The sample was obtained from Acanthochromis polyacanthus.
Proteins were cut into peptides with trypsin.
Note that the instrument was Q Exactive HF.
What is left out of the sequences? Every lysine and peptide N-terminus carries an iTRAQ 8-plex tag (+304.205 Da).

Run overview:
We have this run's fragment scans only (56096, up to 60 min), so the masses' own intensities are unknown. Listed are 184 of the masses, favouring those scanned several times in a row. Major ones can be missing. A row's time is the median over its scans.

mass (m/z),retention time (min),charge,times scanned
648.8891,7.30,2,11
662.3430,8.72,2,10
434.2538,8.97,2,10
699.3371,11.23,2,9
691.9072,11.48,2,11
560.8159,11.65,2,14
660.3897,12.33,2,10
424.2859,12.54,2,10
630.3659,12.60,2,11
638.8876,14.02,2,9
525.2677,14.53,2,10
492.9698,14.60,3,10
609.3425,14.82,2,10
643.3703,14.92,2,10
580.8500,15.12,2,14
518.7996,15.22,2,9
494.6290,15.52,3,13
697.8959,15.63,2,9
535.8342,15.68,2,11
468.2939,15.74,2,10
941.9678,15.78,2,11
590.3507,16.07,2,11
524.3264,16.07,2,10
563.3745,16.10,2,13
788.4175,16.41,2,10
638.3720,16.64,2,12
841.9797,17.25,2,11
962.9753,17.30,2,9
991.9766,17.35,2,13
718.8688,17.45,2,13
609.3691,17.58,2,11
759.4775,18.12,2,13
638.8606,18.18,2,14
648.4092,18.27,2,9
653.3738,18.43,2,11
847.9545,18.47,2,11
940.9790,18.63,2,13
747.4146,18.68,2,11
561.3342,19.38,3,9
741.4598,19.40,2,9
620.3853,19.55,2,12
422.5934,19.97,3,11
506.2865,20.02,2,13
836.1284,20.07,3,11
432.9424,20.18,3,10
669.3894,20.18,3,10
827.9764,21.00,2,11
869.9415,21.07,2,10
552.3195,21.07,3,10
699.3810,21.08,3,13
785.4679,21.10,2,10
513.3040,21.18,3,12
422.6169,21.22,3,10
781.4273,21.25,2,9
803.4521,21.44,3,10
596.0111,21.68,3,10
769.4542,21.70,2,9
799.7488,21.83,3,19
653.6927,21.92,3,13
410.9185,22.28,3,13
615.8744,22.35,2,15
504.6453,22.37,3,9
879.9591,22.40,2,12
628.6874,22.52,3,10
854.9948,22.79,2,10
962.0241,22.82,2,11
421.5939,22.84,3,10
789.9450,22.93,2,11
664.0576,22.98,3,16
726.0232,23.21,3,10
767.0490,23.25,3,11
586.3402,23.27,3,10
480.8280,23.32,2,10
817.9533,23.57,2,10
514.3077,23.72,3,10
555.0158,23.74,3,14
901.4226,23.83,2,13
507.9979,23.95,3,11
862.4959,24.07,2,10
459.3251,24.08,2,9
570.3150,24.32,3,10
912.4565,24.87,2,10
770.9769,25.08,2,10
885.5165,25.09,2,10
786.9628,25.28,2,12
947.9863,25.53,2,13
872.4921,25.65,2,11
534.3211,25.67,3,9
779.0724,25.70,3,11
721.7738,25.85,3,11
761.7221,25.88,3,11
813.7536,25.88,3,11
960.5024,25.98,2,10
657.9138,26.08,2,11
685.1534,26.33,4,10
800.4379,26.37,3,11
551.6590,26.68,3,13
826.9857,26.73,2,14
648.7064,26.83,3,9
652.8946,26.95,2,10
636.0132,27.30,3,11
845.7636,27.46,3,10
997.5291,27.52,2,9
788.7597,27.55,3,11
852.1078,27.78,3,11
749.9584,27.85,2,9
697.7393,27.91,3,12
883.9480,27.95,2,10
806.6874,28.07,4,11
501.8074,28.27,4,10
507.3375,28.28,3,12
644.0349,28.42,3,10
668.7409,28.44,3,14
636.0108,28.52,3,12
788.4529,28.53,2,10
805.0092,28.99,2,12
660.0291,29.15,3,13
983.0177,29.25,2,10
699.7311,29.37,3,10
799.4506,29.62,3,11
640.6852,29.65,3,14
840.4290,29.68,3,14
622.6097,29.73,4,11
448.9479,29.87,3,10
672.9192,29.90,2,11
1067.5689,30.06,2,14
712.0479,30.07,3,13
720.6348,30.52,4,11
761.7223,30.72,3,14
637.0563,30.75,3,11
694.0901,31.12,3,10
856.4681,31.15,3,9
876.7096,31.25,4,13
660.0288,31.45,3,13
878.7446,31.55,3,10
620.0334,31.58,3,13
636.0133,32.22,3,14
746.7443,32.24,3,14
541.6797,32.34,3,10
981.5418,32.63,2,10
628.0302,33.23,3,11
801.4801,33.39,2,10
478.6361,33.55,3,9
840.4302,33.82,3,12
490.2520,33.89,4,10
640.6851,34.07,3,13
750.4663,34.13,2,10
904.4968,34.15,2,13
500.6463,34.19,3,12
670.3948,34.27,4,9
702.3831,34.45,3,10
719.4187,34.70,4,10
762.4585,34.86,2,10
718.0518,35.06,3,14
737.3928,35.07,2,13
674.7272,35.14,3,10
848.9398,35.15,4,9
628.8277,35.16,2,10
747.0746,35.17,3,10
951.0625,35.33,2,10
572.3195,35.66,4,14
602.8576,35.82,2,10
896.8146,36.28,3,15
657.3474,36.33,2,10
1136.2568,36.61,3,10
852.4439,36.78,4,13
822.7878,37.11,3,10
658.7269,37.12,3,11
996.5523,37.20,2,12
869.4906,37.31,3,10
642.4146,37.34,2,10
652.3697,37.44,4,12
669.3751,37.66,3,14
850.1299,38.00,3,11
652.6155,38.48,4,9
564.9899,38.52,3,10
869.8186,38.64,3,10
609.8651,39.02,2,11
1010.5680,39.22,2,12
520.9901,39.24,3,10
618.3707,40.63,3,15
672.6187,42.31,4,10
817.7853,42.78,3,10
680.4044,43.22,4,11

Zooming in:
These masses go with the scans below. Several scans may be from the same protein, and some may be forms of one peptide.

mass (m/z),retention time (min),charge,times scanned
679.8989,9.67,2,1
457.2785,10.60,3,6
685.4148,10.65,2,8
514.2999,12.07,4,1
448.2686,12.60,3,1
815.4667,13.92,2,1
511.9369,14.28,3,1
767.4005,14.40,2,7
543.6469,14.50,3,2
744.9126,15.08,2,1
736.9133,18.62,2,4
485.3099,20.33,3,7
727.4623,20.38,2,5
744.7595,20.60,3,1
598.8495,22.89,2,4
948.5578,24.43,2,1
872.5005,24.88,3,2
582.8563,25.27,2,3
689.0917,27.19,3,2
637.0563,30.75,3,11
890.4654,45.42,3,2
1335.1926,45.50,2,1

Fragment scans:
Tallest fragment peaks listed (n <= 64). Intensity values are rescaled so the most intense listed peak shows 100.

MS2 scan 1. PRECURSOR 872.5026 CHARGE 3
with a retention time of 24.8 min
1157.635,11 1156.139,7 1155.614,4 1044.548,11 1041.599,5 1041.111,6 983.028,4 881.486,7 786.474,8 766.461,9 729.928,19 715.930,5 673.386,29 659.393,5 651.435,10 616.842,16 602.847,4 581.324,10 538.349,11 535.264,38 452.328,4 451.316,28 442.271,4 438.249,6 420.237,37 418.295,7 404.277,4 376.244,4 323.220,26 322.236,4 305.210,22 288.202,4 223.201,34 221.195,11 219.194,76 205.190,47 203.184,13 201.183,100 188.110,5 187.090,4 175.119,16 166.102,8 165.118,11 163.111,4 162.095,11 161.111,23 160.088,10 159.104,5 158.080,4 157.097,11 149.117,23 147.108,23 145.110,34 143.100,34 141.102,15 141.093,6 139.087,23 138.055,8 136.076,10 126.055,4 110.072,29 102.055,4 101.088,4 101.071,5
Assigned peaks: 451.316 y_1 +K; 538.349 y_2 +S; 651.435 y_3 +L; 766.461 y_4 +D; 881.486 y_5 +D; 1044.548 y_6 +Y; 1157.635 y_7 +I; 1041.111 y_13^2+; 420.237 b_1 +D; 535.264 b_2 +N(deam); 581.324 b_5^2+ +GKH; 616.842 b_6^2+ +A; 673.386 b_7^2+ +L; 729.928 b_8^2+ +I; 786.474 b_9^2+ +I; 983.028 b_12^2+ +YDD; 110.072 imm. H; 136.076 imm. Y; 305.210 cleaved tag
Suggested sequence: DN(deam)GKHALIIYDDLSK
Est. probability: 0.99
Protein: ATP synthase subunit alpha (A0A3Q1HKS8)

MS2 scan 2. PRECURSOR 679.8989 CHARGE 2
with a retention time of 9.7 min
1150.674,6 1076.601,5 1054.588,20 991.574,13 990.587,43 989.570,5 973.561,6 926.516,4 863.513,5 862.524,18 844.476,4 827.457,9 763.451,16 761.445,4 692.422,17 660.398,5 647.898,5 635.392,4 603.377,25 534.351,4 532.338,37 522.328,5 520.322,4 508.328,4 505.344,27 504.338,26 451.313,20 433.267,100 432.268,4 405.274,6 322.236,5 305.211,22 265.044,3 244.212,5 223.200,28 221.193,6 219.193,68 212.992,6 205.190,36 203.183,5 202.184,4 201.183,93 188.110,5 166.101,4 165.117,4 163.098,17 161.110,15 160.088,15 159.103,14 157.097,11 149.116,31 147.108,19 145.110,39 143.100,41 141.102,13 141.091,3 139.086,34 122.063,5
Assigned peaks: 451.313 y_1 +K; 827.457 y_5; 926.516 y_6 +V; 433.267 b_1 +Q; 532.338 b_2 +V; 603.377 b_3 +A; 660.398 b_4 +G; 761.445 b_5 +T; 534.351 y_2-CH4SO; 692.422 y_4-CH4SO; 862.524 y_6-CH4SO; 844.476 b_6-CH4SO; 405.274 a_1; 504.338 a_2; 647.898 precursor-CH4SO^2+; 305.211 cleaved tag
Suggested sequence: QVAGTM(ox)K
Est. probability: 0.99
Protein: ATP synthase subunit alpha (A0A3Q1HKS8)

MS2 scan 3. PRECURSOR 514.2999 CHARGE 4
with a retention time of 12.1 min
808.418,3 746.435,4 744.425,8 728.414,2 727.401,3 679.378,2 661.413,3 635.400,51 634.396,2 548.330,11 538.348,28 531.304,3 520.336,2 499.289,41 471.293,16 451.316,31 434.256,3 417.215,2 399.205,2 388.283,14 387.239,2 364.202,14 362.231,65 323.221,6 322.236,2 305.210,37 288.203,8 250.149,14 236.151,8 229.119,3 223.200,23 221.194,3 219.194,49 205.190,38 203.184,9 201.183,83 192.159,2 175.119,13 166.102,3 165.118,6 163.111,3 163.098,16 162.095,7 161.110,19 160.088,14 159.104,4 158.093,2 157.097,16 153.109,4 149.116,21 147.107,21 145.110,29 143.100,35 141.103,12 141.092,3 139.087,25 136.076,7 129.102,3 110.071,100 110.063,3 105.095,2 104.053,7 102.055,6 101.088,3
Assigned peaks: 451.316 y_1 +K; 538.348 y_2 +S; 635.400 y_3 +P; 362.231 b_1 +G; 499.289 b_2 +H; 250.149 b_2^2+; 727.401 b_4 +LD; 364.202 b_4^2+; 387.239 b_5^3+ +K; 520.336 y_2-H2O; 746.435 y_4-H2O; 471.293 a_2; 661.413 int. LDK; 808.418 int. DKME; 102.055 imm. E; 104.053 imm. M; 110.071 imm. H; 305.210 cleaved tag
Suggested sequence: GHLDKMEPSK
Est. probability: 0.99
Protein: ATP synthase subunit alpha (A0A3Q1HKS8)

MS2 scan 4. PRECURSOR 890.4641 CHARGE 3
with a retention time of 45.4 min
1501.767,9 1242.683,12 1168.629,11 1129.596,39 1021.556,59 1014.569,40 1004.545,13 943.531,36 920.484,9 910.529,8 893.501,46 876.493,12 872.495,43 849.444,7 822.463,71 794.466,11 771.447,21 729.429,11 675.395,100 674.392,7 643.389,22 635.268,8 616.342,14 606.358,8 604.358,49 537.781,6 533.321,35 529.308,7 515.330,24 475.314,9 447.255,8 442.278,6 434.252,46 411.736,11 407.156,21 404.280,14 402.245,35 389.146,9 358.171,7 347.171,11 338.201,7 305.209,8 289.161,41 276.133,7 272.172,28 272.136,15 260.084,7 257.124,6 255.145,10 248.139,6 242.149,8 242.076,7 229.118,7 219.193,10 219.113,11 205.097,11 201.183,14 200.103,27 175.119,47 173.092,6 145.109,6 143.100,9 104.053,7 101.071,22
Assigned peaks: 175.119 y_1 +R; 289.161 y_2 +N; 402.245 y_3 +L; 515.330 y_4 +L; 643.389 y_5 +Q; 771.447 y_6 +Q; 872.495 y_7 +T; 943.531 y_8 +A; 1014.569 y_9 +A; 1129.596 y_10 +D; 1242.683 y_11 +L; 1501.767 y_14 +GSD; 434.252 b_1 +E; 533.321 b_2 +V; 604.358 b_3 +A; 675.395 b_4 +A; 822.463 b_5 +F; 893.501 b_6 +A; 1021.556 b_7 +Q; 1168.629 b_8 +F; 272.136 y_2-NH3; 1004.545 b_7-NH3; 794.466 a_5; 173.092 int. AT; 200.103 int. AQ; 205.097 int. FG; 219.113 int. AF; 229.118 int. DL; 242.149 int. QL; 248.139 int. QF-CO; 257.124 int. QQ; 276.133 int. QF; 347.171 int. FAQ; 358.171 int. TQQ; 407.156 int. FGSD; 101.071 imm. Q
Suggested sequence: EVAAFAQFGSDLDAATQQLLNR
Est. probability: 0.99
Protein: ATP synthase subunit alpha (A0A3Q1HKS8)

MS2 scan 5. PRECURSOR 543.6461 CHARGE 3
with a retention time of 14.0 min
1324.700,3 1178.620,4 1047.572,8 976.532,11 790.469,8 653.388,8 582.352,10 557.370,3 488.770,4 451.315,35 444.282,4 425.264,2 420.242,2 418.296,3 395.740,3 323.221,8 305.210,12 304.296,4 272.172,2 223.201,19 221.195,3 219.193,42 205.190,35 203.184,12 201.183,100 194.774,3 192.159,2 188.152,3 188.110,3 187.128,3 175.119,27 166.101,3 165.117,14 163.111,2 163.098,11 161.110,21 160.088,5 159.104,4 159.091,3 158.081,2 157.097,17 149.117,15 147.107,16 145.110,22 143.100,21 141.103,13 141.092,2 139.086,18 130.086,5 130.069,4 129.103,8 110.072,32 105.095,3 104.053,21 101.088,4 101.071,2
Assigned peaks: 451.315 y_1 +K; 582.352 y_2 +M; 653.388 y_3 +A; 790.469 b_4; 395.740 b_4^2+; 976.532 b_6 +AD; 488.770 b_6^2+; 1047.572 b_7 +A; 1178.620 b_8 +M; 557.370 b_2-NH3; 104.053 imm. M; 305.210 cleaved tag
Suggested sequence: RLTDADAMK
Est. probability: 0.98
Protein: ATP synthase subunit alpha (A0A3Q1HKS8)

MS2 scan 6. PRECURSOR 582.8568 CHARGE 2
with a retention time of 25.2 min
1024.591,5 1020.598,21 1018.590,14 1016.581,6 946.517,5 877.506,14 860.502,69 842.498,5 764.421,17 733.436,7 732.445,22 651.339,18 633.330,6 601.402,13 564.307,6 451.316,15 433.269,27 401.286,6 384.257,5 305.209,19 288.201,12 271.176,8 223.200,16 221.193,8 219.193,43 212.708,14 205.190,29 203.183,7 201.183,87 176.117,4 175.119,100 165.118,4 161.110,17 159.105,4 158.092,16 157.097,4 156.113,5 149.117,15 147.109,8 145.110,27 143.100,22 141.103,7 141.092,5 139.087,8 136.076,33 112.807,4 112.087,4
Assigned peaks: 175.119 y_1 +R; 288.201 y_2 +L; 401.286 y_3 +L; 601.402 y_5 +SL; 732.445 y_6 +M; 433.269 b_1 +Q; 564.307 b_2 +M; 651.339 b_3 +S; 764.421 b_4 +L; 877.506 b_5 +L; 158.092 y_1-NH3; 271.176 y_2-NH3; 384.257 y_3-NH3; 633.330 b_3-H2O; 112.087 imm. R-NH3; 305.209 cleaved tag
Suggested sequence: QMSLLLR
Est. probability: 0.99
Protein: ATP synthase subunit alpha (A0A3Q1HKS8)

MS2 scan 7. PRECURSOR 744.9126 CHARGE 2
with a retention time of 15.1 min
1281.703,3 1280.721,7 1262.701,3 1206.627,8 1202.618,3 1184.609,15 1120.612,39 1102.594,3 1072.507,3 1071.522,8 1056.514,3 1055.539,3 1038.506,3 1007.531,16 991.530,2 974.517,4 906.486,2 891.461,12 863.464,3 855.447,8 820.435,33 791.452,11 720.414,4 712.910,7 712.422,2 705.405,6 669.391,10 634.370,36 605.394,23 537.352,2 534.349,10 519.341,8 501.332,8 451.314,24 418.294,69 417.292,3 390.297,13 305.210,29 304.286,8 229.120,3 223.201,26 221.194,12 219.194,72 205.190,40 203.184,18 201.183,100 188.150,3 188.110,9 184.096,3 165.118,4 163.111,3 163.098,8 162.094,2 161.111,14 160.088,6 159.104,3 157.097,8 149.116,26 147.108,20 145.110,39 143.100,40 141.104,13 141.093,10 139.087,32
Assigned peaks: 451.314 y_1 +K; 669.391 y_3 +AM(ox); 855.447 y_5 +AD; 1071.522 y_7 +TD; 418.294 b_1 +L; 519.341 b_2 +T; 634.370 b_3 +D; 705.405 b_4 +A; 820.435 b_5 +D; 891.461 b_6 +A; 1038.506 b_7 +M(ox); 534.349 y_2-CH4SO; 720.414 y_4-CH4SO; 791.452 y_5-CH4SO; 1007.531 y_7-CH4SO; 501.332 b_2-H2O; 390.297 a_1; 712.910 precursor-CH4SO^2+; 305.210 cleaved tag
Suggested sequence: LTDADAM(ox)K
Est. probability: 0.99
Protein: ATP synthase subunit alpha (A0A3Q1HKS8)

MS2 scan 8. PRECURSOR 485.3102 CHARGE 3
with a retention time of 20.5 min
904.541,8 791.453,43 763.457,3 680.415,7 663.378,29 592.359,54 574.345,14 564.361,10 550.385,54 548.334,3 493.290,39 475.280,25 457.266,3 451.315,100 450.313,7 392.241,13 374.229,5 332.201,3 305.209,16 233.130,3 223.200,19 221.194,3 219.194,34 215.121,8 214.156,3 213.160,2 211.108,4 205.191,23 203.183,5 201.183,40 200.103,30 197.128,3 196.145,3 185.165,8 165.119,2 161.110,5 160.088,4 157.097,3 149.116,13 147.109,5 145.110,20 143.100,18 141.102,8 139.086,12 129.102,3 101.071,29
Assigned peaks: 451.315 y_1 +K; 550.385 y_2 +V; 392.241 b_1 +S; 493.290 b_2 +T; 592.359 b_3 +V; 791.453 b_5 +AQ; 904.541 b_6 +L; 475.280 b_2-H2O; 574.345 b_3-H2O; 564.361 a_3; 763.457 a_5; 185.165 int. LV-CO; 200.103 int. AQ; 213.160 int. LV; 101.071 imm. Q; 305.209 cleaved tag
Suggested sequence: STVAQLVK
Est. probability: 0.99
Protein: ATP synthase subunit alpha (A0A3Q1HKS8)

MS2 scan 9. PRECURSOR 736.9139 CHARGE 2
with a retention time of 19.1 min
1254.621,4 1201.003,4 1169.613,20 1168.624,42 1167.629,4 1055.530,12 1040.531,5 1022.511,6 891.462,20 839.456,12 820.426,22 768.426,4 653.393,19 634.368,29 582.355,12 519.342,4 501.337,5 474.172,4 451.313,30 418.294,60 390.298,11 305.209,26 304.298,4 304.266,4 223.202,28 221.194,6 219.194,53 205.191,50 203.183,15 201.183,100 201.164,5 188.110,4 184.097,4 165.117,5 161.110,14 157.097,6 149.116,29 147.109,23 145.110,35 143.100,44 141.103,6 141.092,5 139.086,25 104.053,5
Relative to scan 7, the neutral mass is about 16.00 Da lighter. The peaks in common include scan 7's b_1, b_2, b_3, b_5, b_6 and y_1. Moved by the same mass: scan 7's b_7 to 1022.511, y_3 to 653.393, y_5 to 839.456, y_7 to 1055.530.
Assigned peaks: 451.313 y_1 +K; 582.355 y_2 +M; 653.393 y_3 +A; 768.426 y_4 +D; 839.456 y_5 +A; 1055.530 y_7 +TD; 418.294 b_1 +L; 519.342 b_2 +T; 634.368 b_3 +D; 820.426 b_5 +AD; 891.462 b_6 +A; 1022.511 b_7 +M; 501.337 b_2-H2O; 390.298 a_1; 104.053 imm. M; 305.209 cleaved tag
Suggested sequence: LTDADAMK
Est. probability: 0.99
Protein: ATP synthase subunit alpha (A0A3Q1HKS8)

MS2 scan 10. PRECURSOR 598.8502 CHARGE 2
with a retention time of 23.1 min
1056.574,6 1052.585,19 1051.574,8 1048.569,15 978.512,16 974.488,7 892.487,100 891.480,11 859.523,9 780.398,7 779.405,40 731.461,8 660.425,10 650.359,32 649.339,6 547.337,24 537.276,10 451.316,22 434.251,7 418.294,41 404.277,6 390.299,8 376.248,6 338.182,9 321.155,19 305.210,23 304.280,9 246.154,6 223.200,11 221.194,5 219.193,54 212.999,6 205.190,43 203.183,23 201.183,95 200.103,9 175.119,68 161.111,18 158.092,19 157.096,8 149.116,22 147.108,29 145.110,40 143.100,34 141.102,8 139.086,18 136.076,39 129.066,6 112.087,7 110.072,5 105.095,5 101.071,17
Assigned peaks: 175.119 y_1 +R; 338.182 y_2 +Y; 537.276 y_4 +AQ; 650.359 y_5 +L; 779.405 y_6 +E; 418.294 b_1 +L; 547.337 b_2 +E; 660.425 b_3 +L; 731.461 b_4 +A; 859.523 b_5 +Q; 158.092 y_1-NH3; 321.155 y_2-NH3; 390.299 a_1; 101.071 imm. Q; 112.087 imm. R-NH3; 136.076 imm. Y
Suggested sequence: LELAQYR
Est. probability: 0.99
Protein: ATP synthase subunit alpha (A0A3Q1HKS8)

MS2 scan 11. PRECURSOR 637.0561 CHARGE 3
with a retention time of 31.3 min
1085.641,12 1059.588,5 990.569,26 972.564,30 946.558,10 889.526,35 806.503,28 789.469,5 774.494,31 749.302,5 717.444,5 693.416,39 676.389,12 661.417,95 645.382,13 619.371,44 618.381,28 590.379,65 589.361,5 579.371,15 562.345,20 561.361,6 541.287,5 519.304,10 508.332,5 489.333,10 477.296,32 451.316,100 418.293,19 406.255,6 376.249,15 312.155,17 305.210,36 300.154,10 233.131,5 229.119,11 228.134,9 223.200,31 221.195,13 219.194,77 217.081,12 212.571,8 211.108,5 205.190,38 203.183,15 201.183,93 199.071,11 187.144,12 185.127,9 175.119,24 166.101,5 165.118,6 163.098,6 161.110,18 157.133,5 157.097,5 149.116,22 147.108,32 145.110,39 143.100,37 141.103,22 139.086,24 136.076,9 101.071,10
Assigned peaks: 451.316 y_1 +K; 579.371 y_2 +Q; 693.416 y_3 +N; 806.503 y_4 +I; 406.255 b_1 +T; 477.296 b_2 +A; 590.379 b_3 +I; 661.417 b_4 +A; 774.494 b_5 +I; 889.526 b_6 +D; 990.569 b_7 +T; 561.361 y_2-H2O; 562.345 y_2-NH3; 676.389 y_3-NH3; 789.469 y_4-NH3; 972.564 b_7-H2O; 1085.641 b_8-H2O; 300.154 int. AID; 101.071 imm. Q; 305.210 cleaved tag
Suggested sequence: TAIAIDTIINQK
Est. probability: 0.99
Protein: ATP synthase subunit alpha (A0A3Q1HKS8)

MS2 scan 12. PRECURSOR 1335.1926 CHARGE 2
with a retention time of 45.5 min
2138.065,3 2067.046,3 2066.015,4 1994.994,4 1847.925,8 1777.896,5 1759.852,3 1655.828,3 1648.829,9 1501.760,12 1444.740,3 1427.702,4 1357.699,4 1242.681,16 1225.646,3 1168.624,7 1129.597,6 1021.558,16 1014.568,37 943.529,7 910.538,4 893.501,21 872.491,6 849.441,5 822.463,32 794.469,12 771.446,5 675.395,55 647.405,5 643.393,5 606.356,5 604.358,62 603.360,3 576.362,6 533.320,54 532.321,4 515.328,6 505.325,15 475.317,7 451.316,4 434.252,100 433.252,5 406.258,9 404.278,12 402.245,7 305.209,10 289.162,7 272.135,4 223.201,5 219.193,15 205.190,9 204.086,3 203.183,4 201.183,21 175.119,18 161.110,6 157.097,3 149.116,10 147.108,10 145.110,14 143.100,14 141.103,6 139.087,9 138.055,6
The same neutral mass as scan 4, at another charge and at about the same time. Recurring here: scan 4's y_5, y_6, y_7, y_8, y_9, y_10, y_11 and y_14.
Assigned peaks: 175.119 y_1 +R; 289.162 y_2 +N; 402.245 y_3 +L; 515.328 y_4 +L; 643.393 y_5 +Q; 771.446 y_6 +Q; 872.491 y_7 +T; 943.529 y_8 +A; 1014.568 y_9 +A; 1129.597 y_10 +D; 1242.681 y_11 +L; 1357.699 y_12 +D; 1444.740 y_13 +S; 1501.760 y_14 +G; 1648.829 y_15 +F; 1847.925 y_17 +AQ; 1994.994 y_18 +F; 2066.015 y_19 +A; 434.252 b_1 +E; 533.320 b_2 +V; 604.358 b_3 +A; 675.395 b_4 +A; 822.463 b_5 +F; 893.501 b_6 +A; 1021.558 b_7 +Q; 1168.624 b_8 +F; 1225.646 b_9 +G; 1427.702 b_11 +SD; 1655.828 b_13 +LD; 272.135 y_2-NH3; 1759.852 y_16-NH3; 406.258 a_1; 505.325 a_2; 576.362 a_3; 647.405 a_4; 794.469 a_5
Suggested sequence: EVAAFAQFGSDLDAATQQLLNR
Est. probability: 0.99
Protein: ATP synthase subunit alpha (A0A3Q1HKS8)

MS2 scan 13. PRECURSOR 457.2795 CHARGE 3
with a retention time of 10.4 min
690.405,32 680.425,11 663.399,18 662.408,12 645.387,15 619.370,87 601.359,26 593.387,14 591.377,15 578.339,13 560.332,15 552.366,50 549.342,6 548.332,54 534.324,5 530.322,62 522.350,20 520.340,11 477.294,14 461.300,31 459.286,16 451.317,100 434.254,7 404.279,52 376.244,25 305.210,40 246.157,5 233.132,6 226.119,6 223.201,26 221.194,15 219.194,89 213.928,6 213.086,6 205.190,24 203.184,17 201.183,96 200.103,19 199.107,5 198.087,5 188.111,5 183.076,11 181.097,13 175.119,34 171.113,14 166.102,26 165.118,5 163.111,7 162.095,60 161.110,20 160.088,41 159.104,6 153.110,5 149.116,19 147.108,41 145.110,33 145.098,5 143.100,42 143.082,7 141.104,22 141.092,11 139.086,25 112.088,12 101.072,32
Assigned peaks: 451.317 y_1 +K; 552.366 y_2 +T; 680.425 y_3 +Q; 404.279 b_1 +V; 461.300 b_2 +G; 548.332 b_3 +S; 619.370 b_4 +A; 690.405 b_5 +A; 662.408 y_3-H2O; 663.399 y_3-NH3; 530.322 b_3-H2O; 601.359 b_4-H2O; 520.340 a_3; 591.377 a_4; 101.072 imm. Q; 305.210 cleaved tag
Suggested sequence: VGSAAQTK
Est. probability: 0.99
Protein: ATP synthase subunit alpha (A0A3Q1HKS8)

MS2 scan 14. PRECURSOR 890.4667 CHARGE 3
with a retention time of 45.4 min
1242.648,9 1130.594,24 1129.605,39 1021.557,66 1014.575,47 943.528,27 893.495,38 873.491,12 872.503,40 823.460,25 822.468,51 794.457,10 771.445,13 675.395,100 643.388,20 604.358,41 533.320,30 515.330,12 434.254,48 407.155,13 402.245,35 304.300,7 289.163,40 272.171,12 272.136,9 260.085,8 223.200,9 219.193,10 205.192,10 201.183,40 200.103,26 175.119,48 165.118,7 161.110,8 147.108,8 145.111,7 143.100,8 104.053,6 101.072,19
The same neutral mass as scan 12, at another charge and at about the same time. Recurring here: that scan's y_3, y_4, y_5, y_6, y_7, y_8, y_9 and y_10.
Assigned peaks: 175.119 y_1 +R; 289.163 y_2 +N; 402.245 y_3 +L; 515.330 y_4 +L; 643.388 y_5 +Q; 771.445 y_6 +Q; 872.503 y_7 +T; 943.528 y_8 +A; 1014.575 y_9 +A; 1129.605 y_10 +D; 434.254 b_1 +E; 533.320 b_2 +V; 604.358 b_3 +A; 675.395 b_4 +A; 822.468 b_5 +F; 893.495 b_6 +A; 1021.557 b_7 +Q; 272.136 y_2-NH3; 200.103 int. AQ; 260.085 int. GSD; 407.155 int. FGSD; 101.072 imm. Q
Suggested sequence: EVAAFAQFGSDLDAATQQLLNR
Est. probability: 0.99
Protein: ATP synthase subunit alpha (A0A3Q1HKS8)

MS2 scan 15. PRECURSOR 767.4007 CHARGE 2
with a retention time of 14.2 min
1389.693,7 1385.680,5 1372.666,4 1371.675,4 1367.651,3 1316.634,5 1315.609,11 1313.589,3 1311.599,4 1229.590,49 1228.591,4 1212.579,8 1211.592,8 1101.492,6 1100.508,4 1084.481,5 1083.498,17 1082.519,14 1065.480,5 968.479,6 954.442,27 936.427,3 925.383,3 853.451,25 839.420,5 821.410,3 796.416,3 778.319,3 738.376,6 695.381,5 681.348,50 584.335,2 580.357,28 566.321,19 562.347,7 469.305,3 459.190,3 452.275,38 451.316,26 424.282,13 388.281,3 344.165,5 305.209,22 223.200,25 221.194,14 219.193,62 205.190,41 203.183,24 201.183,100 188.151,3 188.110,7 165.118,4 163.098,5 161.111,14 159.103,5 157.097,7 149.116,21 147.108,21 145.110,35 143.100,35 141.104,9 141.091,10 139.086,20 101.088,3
Assigned peaks: 451.316 y_1 +K; 580.357 y_2 +E; 695.381 y_3 +D; 853.451 y_5 +GT; 968.479 y_6 +D; 1082.519 y_7 +N; 452.275 b_1 +F; 566.321 b_2 +N; 681.348 b_3 +D; 738.376 b_4 +G; 839.420 b_5 +T; 954.442 b_6 +D; 1083.498 b_7 +E; 562.347 y_2-H2O; 821.410 b_5-H2O; 936.427 b_6-H2O; 1065.480 b_7-H2O; 424.282 a_1; 305.209 cleaved tag
Suggested sequence: FNDGTDEK
Est. probability: 0.99
Protein: ATP synthase subunit alpha (A0A3Q1HKS8)

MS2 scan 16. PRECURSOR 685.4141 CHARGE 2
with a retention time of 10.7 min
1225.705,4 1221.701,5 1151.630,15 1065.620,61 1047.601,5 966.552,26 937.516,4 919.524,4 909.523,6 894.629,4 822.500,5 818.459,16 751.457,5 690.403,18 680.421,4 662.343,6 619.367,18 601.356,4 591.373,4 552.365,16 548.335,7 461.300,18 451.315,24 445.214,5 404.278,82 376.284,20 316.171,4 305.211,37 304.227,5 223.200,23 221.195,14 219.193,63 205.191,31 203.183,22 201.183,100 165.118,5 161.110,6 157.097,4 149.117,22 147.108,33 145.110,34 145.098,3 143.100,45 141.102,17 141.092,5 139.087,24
The same neutral mass as scan 13, in a different charge state and at about the same time. Recurring here: that scan's b_1, b_2, b_3, b_4, b_5, y_1, y_2 and y_3.
Assigned peaks: 451.315 y_1 +K; 552.365 y_2 +T; 680.421 y_3 +Q; 751.457 y_4 +A; 822.500 y_5 +A; 909.523 y_6 +S; 966.552 y_7 +G; 404.278 b_1 +V; 461.300 b_2 +G; 548.335 b_3 +S; 619.367 b_4 +A; 690.403 b_5 +A; 818.459 b_6 +Q; 919.524 b_7 +T; 601.356 b_4-H2O; 376.284 a_1; 591.373 a_4; 305.211 cleaved tag
Suggested sequence: VGSAAQTK
Est. probability: 0.99
Protein: ATP synthase subunit alpha (A0A3Q1HKS8)

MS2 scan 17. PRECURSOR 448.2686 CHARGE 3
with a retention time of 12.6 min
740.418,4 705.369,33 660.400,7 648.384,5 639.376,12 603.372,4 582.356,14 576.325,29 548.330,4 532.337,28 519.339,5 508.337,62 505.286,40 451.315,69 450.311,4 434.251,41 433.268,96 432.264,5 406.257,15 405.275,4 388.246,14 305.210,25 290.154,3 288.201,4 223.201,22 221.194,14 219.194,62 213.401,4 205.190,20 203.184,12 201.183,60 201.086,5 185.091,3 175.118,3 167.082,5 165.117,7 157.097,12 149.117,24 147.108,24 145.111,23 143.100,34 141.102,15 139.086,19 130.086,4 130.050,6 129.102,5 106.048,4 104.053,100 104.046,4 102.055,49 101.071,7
Compared with scan 2, the neutral mass is about 16.00 Da lighter. The peaks in common include that scan's b_1, b_2, b_3, b_4 and y_1.
Assigned peaks: 451.315 y_1 +K; 582.356 y_2 +M; 740.418 y_4 +GT; 433.268 b_1 +Q; 532.337 b_2 +V; 603.372 b_3 +A; 660.400 b_4 +G; 405.275 a_1; 101.071 imm. Q; 104.053 imm. M; 305.210 cleaved tag
Suggested sequence: QVAGTMK
Est. probability: 0.99
Protein: ATP synthase subunit alpha (A0A3Q1HKS8)

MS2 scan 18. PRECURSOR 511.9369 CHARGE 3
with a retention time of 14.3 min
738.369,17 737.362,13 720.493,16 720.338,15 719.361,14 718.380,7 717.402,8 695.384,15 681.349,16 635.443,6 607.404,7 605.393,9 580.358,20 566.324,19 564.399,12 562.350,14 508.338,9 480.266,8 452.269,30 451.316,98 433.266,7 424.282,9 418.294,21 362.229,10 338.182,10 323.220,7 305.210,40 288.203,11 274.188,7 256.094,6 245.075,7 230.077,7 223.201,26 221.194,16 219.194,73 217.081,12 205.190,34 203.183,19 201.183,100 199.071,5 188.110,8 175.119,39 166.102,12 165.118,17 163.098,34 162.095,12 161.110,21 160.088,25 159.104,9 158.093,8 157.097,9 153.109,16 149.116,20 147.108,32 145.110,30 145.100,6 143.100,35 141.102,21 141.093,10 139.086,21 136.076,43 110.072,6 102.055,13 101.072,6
Same neutral mass as scan 15, at another charge and at about the same time. The peaks in common include scan 15's b_2, b_3, b_4, y_1, y_2 and y_3.
Assigned peaks: 451.316 y_1 +K; 580.358 y_2 +E; 695.384 y_3 +D; 566.324 b_2 +FN; 681.349 b_3 +D; 738.369 b_4 +G; 562.350 y_2-H2O; 424.282 a_1; 102.055 imm. E; 305.210 cleaved tag
Suggested sequence: FNDGTDEK
Est. probability: 0.99
Protein: ATP synthase subunit alpha (A0A3Q1HKS8)

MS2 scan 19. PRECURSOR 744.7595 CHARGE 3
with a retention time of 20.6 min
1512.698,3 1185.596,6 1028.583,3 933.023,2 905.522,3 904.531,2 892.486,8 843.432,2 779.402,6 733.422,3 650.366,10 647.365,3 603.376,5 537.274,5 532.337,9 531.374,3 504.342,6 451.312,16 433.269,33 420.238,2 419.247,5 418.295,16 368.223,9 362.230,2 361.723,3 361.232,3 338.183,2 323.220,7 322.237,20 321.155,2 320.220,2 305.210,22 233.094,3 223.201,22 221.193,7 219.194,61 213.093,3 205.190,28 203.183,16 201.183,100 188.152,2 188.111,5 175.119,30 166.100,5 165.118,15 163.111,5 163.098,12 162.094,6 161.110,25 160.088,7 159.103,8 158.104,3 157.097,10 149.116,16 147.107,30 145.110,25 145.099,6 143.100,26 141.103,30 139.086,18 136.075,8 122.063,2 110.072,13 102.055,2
Relative to scan 2, the neutral mass is about 873.47 Da heavier. Shared peaks include scan 2's b_1, b_2 and b_3.
Assigned peaks: 175.119 y_1 +R; 338.183 y_2 +Y; 537.274 y_4 +AQ; 650.366 y_5 +L; 779.402 y_6 +E; 892.486 y_7 +L; 433.269 b_1 +Q; 532.337 b_2 +V; 603.376 b_3 +A; 321.155 y_2-NH3; 504.342 a_2; 102.055 imm. E; 136.075 imm. Y; 305.210 cleaved tag
Suggested sequence: QVAGTM(ox)KLELAQYR
Est. probability: 0.99
Protein: ATP synthase subunit alpha (A0A3Q1HKS8)

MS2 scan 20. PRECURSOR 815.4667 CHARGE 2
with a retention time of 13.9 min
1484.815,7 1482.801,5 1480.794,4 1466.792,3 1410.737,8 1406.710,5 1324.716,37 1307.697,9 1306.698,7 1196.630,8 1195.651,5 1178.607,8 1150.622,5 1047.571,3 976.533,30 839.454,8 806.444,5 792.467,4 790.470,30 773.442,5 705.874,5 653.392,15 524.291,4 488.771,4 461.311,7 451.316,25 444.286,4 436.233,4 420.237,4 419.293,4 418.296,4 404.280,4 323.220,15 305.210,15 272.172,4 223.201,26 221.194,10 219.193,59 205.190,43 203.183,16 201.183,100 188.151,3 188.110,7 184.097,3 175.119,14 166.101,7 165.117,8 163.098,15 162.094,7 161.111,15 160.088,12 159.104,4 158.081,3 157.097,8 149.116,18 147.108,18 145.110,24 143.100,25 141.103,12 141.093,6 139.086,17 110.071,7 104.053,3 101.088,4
Assigned peaks: 451.316 y_1 +K; 653.392 y_3 +AM; 839.454 y_5 +AD; 420.237 y_5^2+; 461.311 b_1 +R; 790.470 b_4 +LTD; 976.533 b_6 +AD; 488.771 b_6^2+; 1047.571 b_7 +A; 524.291 b_7^2+; 1178.607 b_8 +M; 1150.622 y_8-H2O; 773.442 b_4-NH3; 806.444 precursor-NH3^2+; 104.053 imm. M; 305.210 cleaved tag
Suggested sequence: RLTDADAMK as its M+1 isotope
Est. probability: 0.95
Protein: ATP synthase subunit alpha (A0A3Q1HKS8)

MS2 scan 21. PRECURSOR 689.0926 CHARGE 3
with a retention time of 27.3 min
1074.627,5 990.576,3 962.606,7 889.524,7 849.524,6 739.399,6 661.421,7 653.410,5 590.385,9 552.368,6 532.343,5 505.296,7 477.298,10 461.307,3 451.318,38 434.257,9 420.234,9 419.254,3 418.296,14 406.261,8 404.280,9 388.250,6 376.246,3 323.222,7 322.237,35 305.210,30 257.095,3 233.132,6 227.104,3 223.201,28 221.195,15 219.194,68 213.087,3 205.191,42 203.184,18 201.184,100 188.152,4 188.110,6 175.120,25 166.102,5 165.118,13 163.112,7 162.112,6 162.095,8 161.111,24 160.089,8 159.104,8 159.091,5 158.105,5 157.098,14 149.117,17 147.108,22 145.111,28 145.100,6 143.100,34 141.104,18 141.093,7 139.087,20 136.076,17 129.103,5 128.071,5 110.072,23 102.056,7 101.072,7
Relative to scan 11, this peptide measures about 156.11 Da heavier. Recurring here: scan 11's b_1, b_2, b_3, b_4, b_6 and b_7. Shifted by that mass: that scan's y_3 to 849.524 (y_4 here), y_4 to 962.606 (y_5 here).
Assigned peaks: 175.120 y_1 +R; 849.524 y_4 +NQK; 962.606 y_5 +I; 406.261 b_1 +T; 477.298 b_2 +A; 590.385 b_3 +I; 661.421 b_4 +A; 889.524 b_6 +ID; 990.576 b_7 +T; 101.072 imm. Q
Suggested sequence: TAIAIDTIINQKR
Est. probability: 0.90
Protein: ATP synthase subunit alpha (A0A3Q1HKS8)

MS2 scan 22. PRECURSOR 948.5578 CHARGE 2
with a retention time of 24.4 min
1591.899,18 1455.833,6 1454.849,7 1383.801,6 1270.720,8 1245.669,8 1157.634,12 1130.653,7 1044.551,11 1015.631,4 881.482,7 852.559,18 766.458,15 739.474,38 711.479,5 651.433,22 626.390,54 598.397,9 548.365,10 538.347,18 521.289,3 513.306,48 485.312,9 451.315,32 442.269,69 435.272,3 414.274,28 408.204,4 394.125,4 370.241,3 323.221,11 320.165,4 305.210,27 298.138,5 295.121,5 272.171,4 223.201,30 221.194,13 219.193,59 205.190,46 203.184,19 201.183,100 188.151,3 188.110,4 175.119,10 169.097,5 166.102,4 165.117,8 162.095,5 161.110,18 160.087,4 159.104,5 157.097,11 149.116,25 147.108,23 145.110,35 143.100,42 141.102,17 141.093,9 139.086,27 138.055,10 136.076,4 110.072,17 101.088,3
Compared with scan 1, the neutral mass is about 719.38 Da lighter. The peaks in common include scan 1's y_1, y_2, y_3, y_4, y_5, y_6 and y_7.
Assigned peaks: 451.315 y_1 +K; 538.347 y_2 +S; 651.433 y_3 +L; 766.458 y_4 +D; 881.482 y_5 +D; 1044.551 y_6 +Y; 1157.634 y_7 +I; 1270.720 y_8 +I; 1383.801 y_9 +L; 1454.849 y_10 +A; 442.269 b_1 +H; 513.306 b_2 +A; 626.390 b_3 +L; 739.474 b_4 +I; 852.559 b_5 +I; 1015.631 b_6 +Y; 1130.653 b_7 +D; 1245.669 b_8 +D; 414.274 a_1; 485.312 a_2; 598.397 a_3; 711.479 a_4; 394.125 int. YDD; 110.072 imm. H; 136.076 imm. Y; 305.210 cleaved tag
Suggested sequence: HALIIYDDLSK
Est. probability: 0.99
Protein: ATP synthase subunit alpha (A0A3Q1HKS8)

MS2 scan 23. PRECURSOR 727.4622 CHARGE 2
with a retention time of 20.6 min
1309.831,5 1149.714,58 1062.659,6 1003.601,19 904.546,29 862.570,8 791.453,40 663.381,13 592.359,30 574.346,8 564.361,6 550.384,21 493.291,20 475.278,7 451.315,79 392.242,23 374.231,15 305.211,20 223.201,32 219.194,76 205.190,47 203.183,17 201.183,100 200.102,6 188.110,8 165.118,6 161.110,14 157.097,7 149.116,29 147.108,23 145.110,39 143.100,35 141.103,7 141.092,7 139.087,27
Same neutral mass as scan 8, at another charge and at about the same time. The peaks in common include scan 8's b_1, b_2, b_3, b_5, y_1 and y_2.
Assigned peaks: 451.315 y_1 +K; 550.384 y_2 +V; 862.570 y_5 +AQL; 392.242 b_1 +S; 493.291 b_2 +T; 592.359 b_3 +V; 791.453 b_5 +AQ; 1003.601 b_7 +LV; 475.278 b_2-H2O; 574.346 b_3-H2O; 564.361 a_3; 305.211 cleaved tag
Suggested sequence: STVAQLVK
Est. probability: 0.99
Protein: ATP synthase subunit alpha (A0A3Q1HKS8)

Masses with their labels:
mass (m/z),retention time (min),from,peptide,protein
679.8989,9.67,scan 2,QVAGTM(ox)K,ATP synthase subunit alpha (A0A3Q1HKS8)
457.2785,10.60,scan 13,VGSAAQTK,ATP synthase subunit alpha (A0A3Q1HKS8)
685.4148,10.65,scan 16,VGSAAQTK,ATP synthase subunit alpha (A0A3Q1HKS8)
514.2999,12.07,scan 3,GHLDKMEPSK,ATP synthase subunit alpha (A0A3Q1HKS8)
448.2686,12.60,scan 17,QVAGTMK,ATP synthase subunit alpha (A0A3Q1HKS8)
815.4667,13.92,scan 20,RLTDADAMK as its M+1 isotope,ATP synthase subunit alpha (A0A3Q1HKS8)
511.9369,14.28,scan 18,FNDGTDEK,ATP synthase subunit alpha (A0A3Q1HKS8)
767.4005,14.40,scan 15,FNDGTDEK,ATP synthase subunit alpha (A0A3Q1HKS8)
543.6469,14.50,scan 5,RLTDADAMK,ATP synthase subunit alpha (A0A3Q1HKS8)
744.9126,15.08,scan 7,LTDADAM(ox)K,ATP synthase subunit alpha (A0A3Q1HKS8)
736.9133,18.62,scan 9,LTDADAMK,ATP synthase subunit alpha (A0A3Q1HKS8)
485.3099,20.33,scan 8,STVAQLVK,ATP synthase subunit alpha (A0A3Q1HKS8)
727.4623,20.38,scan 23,STVAQLVK,ATP synthase subunit alpha (A0A3Q1HKS8)
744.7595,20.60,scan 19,QVAGTM(ox)KLELAQYR,ATP synthase subunit alpha (A0A3Q1HKS8)
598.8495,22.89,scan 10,LELAQYR,ATP synthase subunit alpha (A0A3Q1HKS8)
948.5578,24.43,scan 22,HALIIYDDLSK,ATP synthase subunit alpha (A0A3Q1HKS8)
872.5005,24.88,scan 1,DN(deam)GKHALIIYDDLSK,ATP synthase subunit alpha (A0A3Q1HKS8)
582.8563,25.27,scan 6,QMSLLLR,ATP synthase subunit alpha (A0A3Q1HKS8)
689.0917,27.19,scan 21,TAIAIDTIINQKR,ATP synthase subunit alpha (A0A3Q1HKS8)
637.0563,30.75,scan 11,TAIAIDTIINQK,ATP synthase subunit alpha (A0A3Q1HKS8)
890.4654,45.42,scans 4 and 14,EVAAFAQFGSDLDAATQQLLNR,ATP synthase subunit alpha (A0A3Q1HKS8)
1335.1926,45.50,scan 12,EVAAFAQFGSDLDAATQQLLNR,ATP synthase subunit alpha (A0A3Q1HKS8)

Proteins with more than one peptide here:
- Scans 1, 2, 3, 4, 5, 6, 7, 8, 9, 10, 11, 12, 13, 14, 15, 16, 17, 18, 19, 20, 21, 22 and 23: 15 peptides of ATP synthase subunit alpha (A0A3Q1HKS8). These scans cover residues 218-238, 253-269, 301-315, 322-328, 416-423, 427-462 and 493-502 of its 551 residues.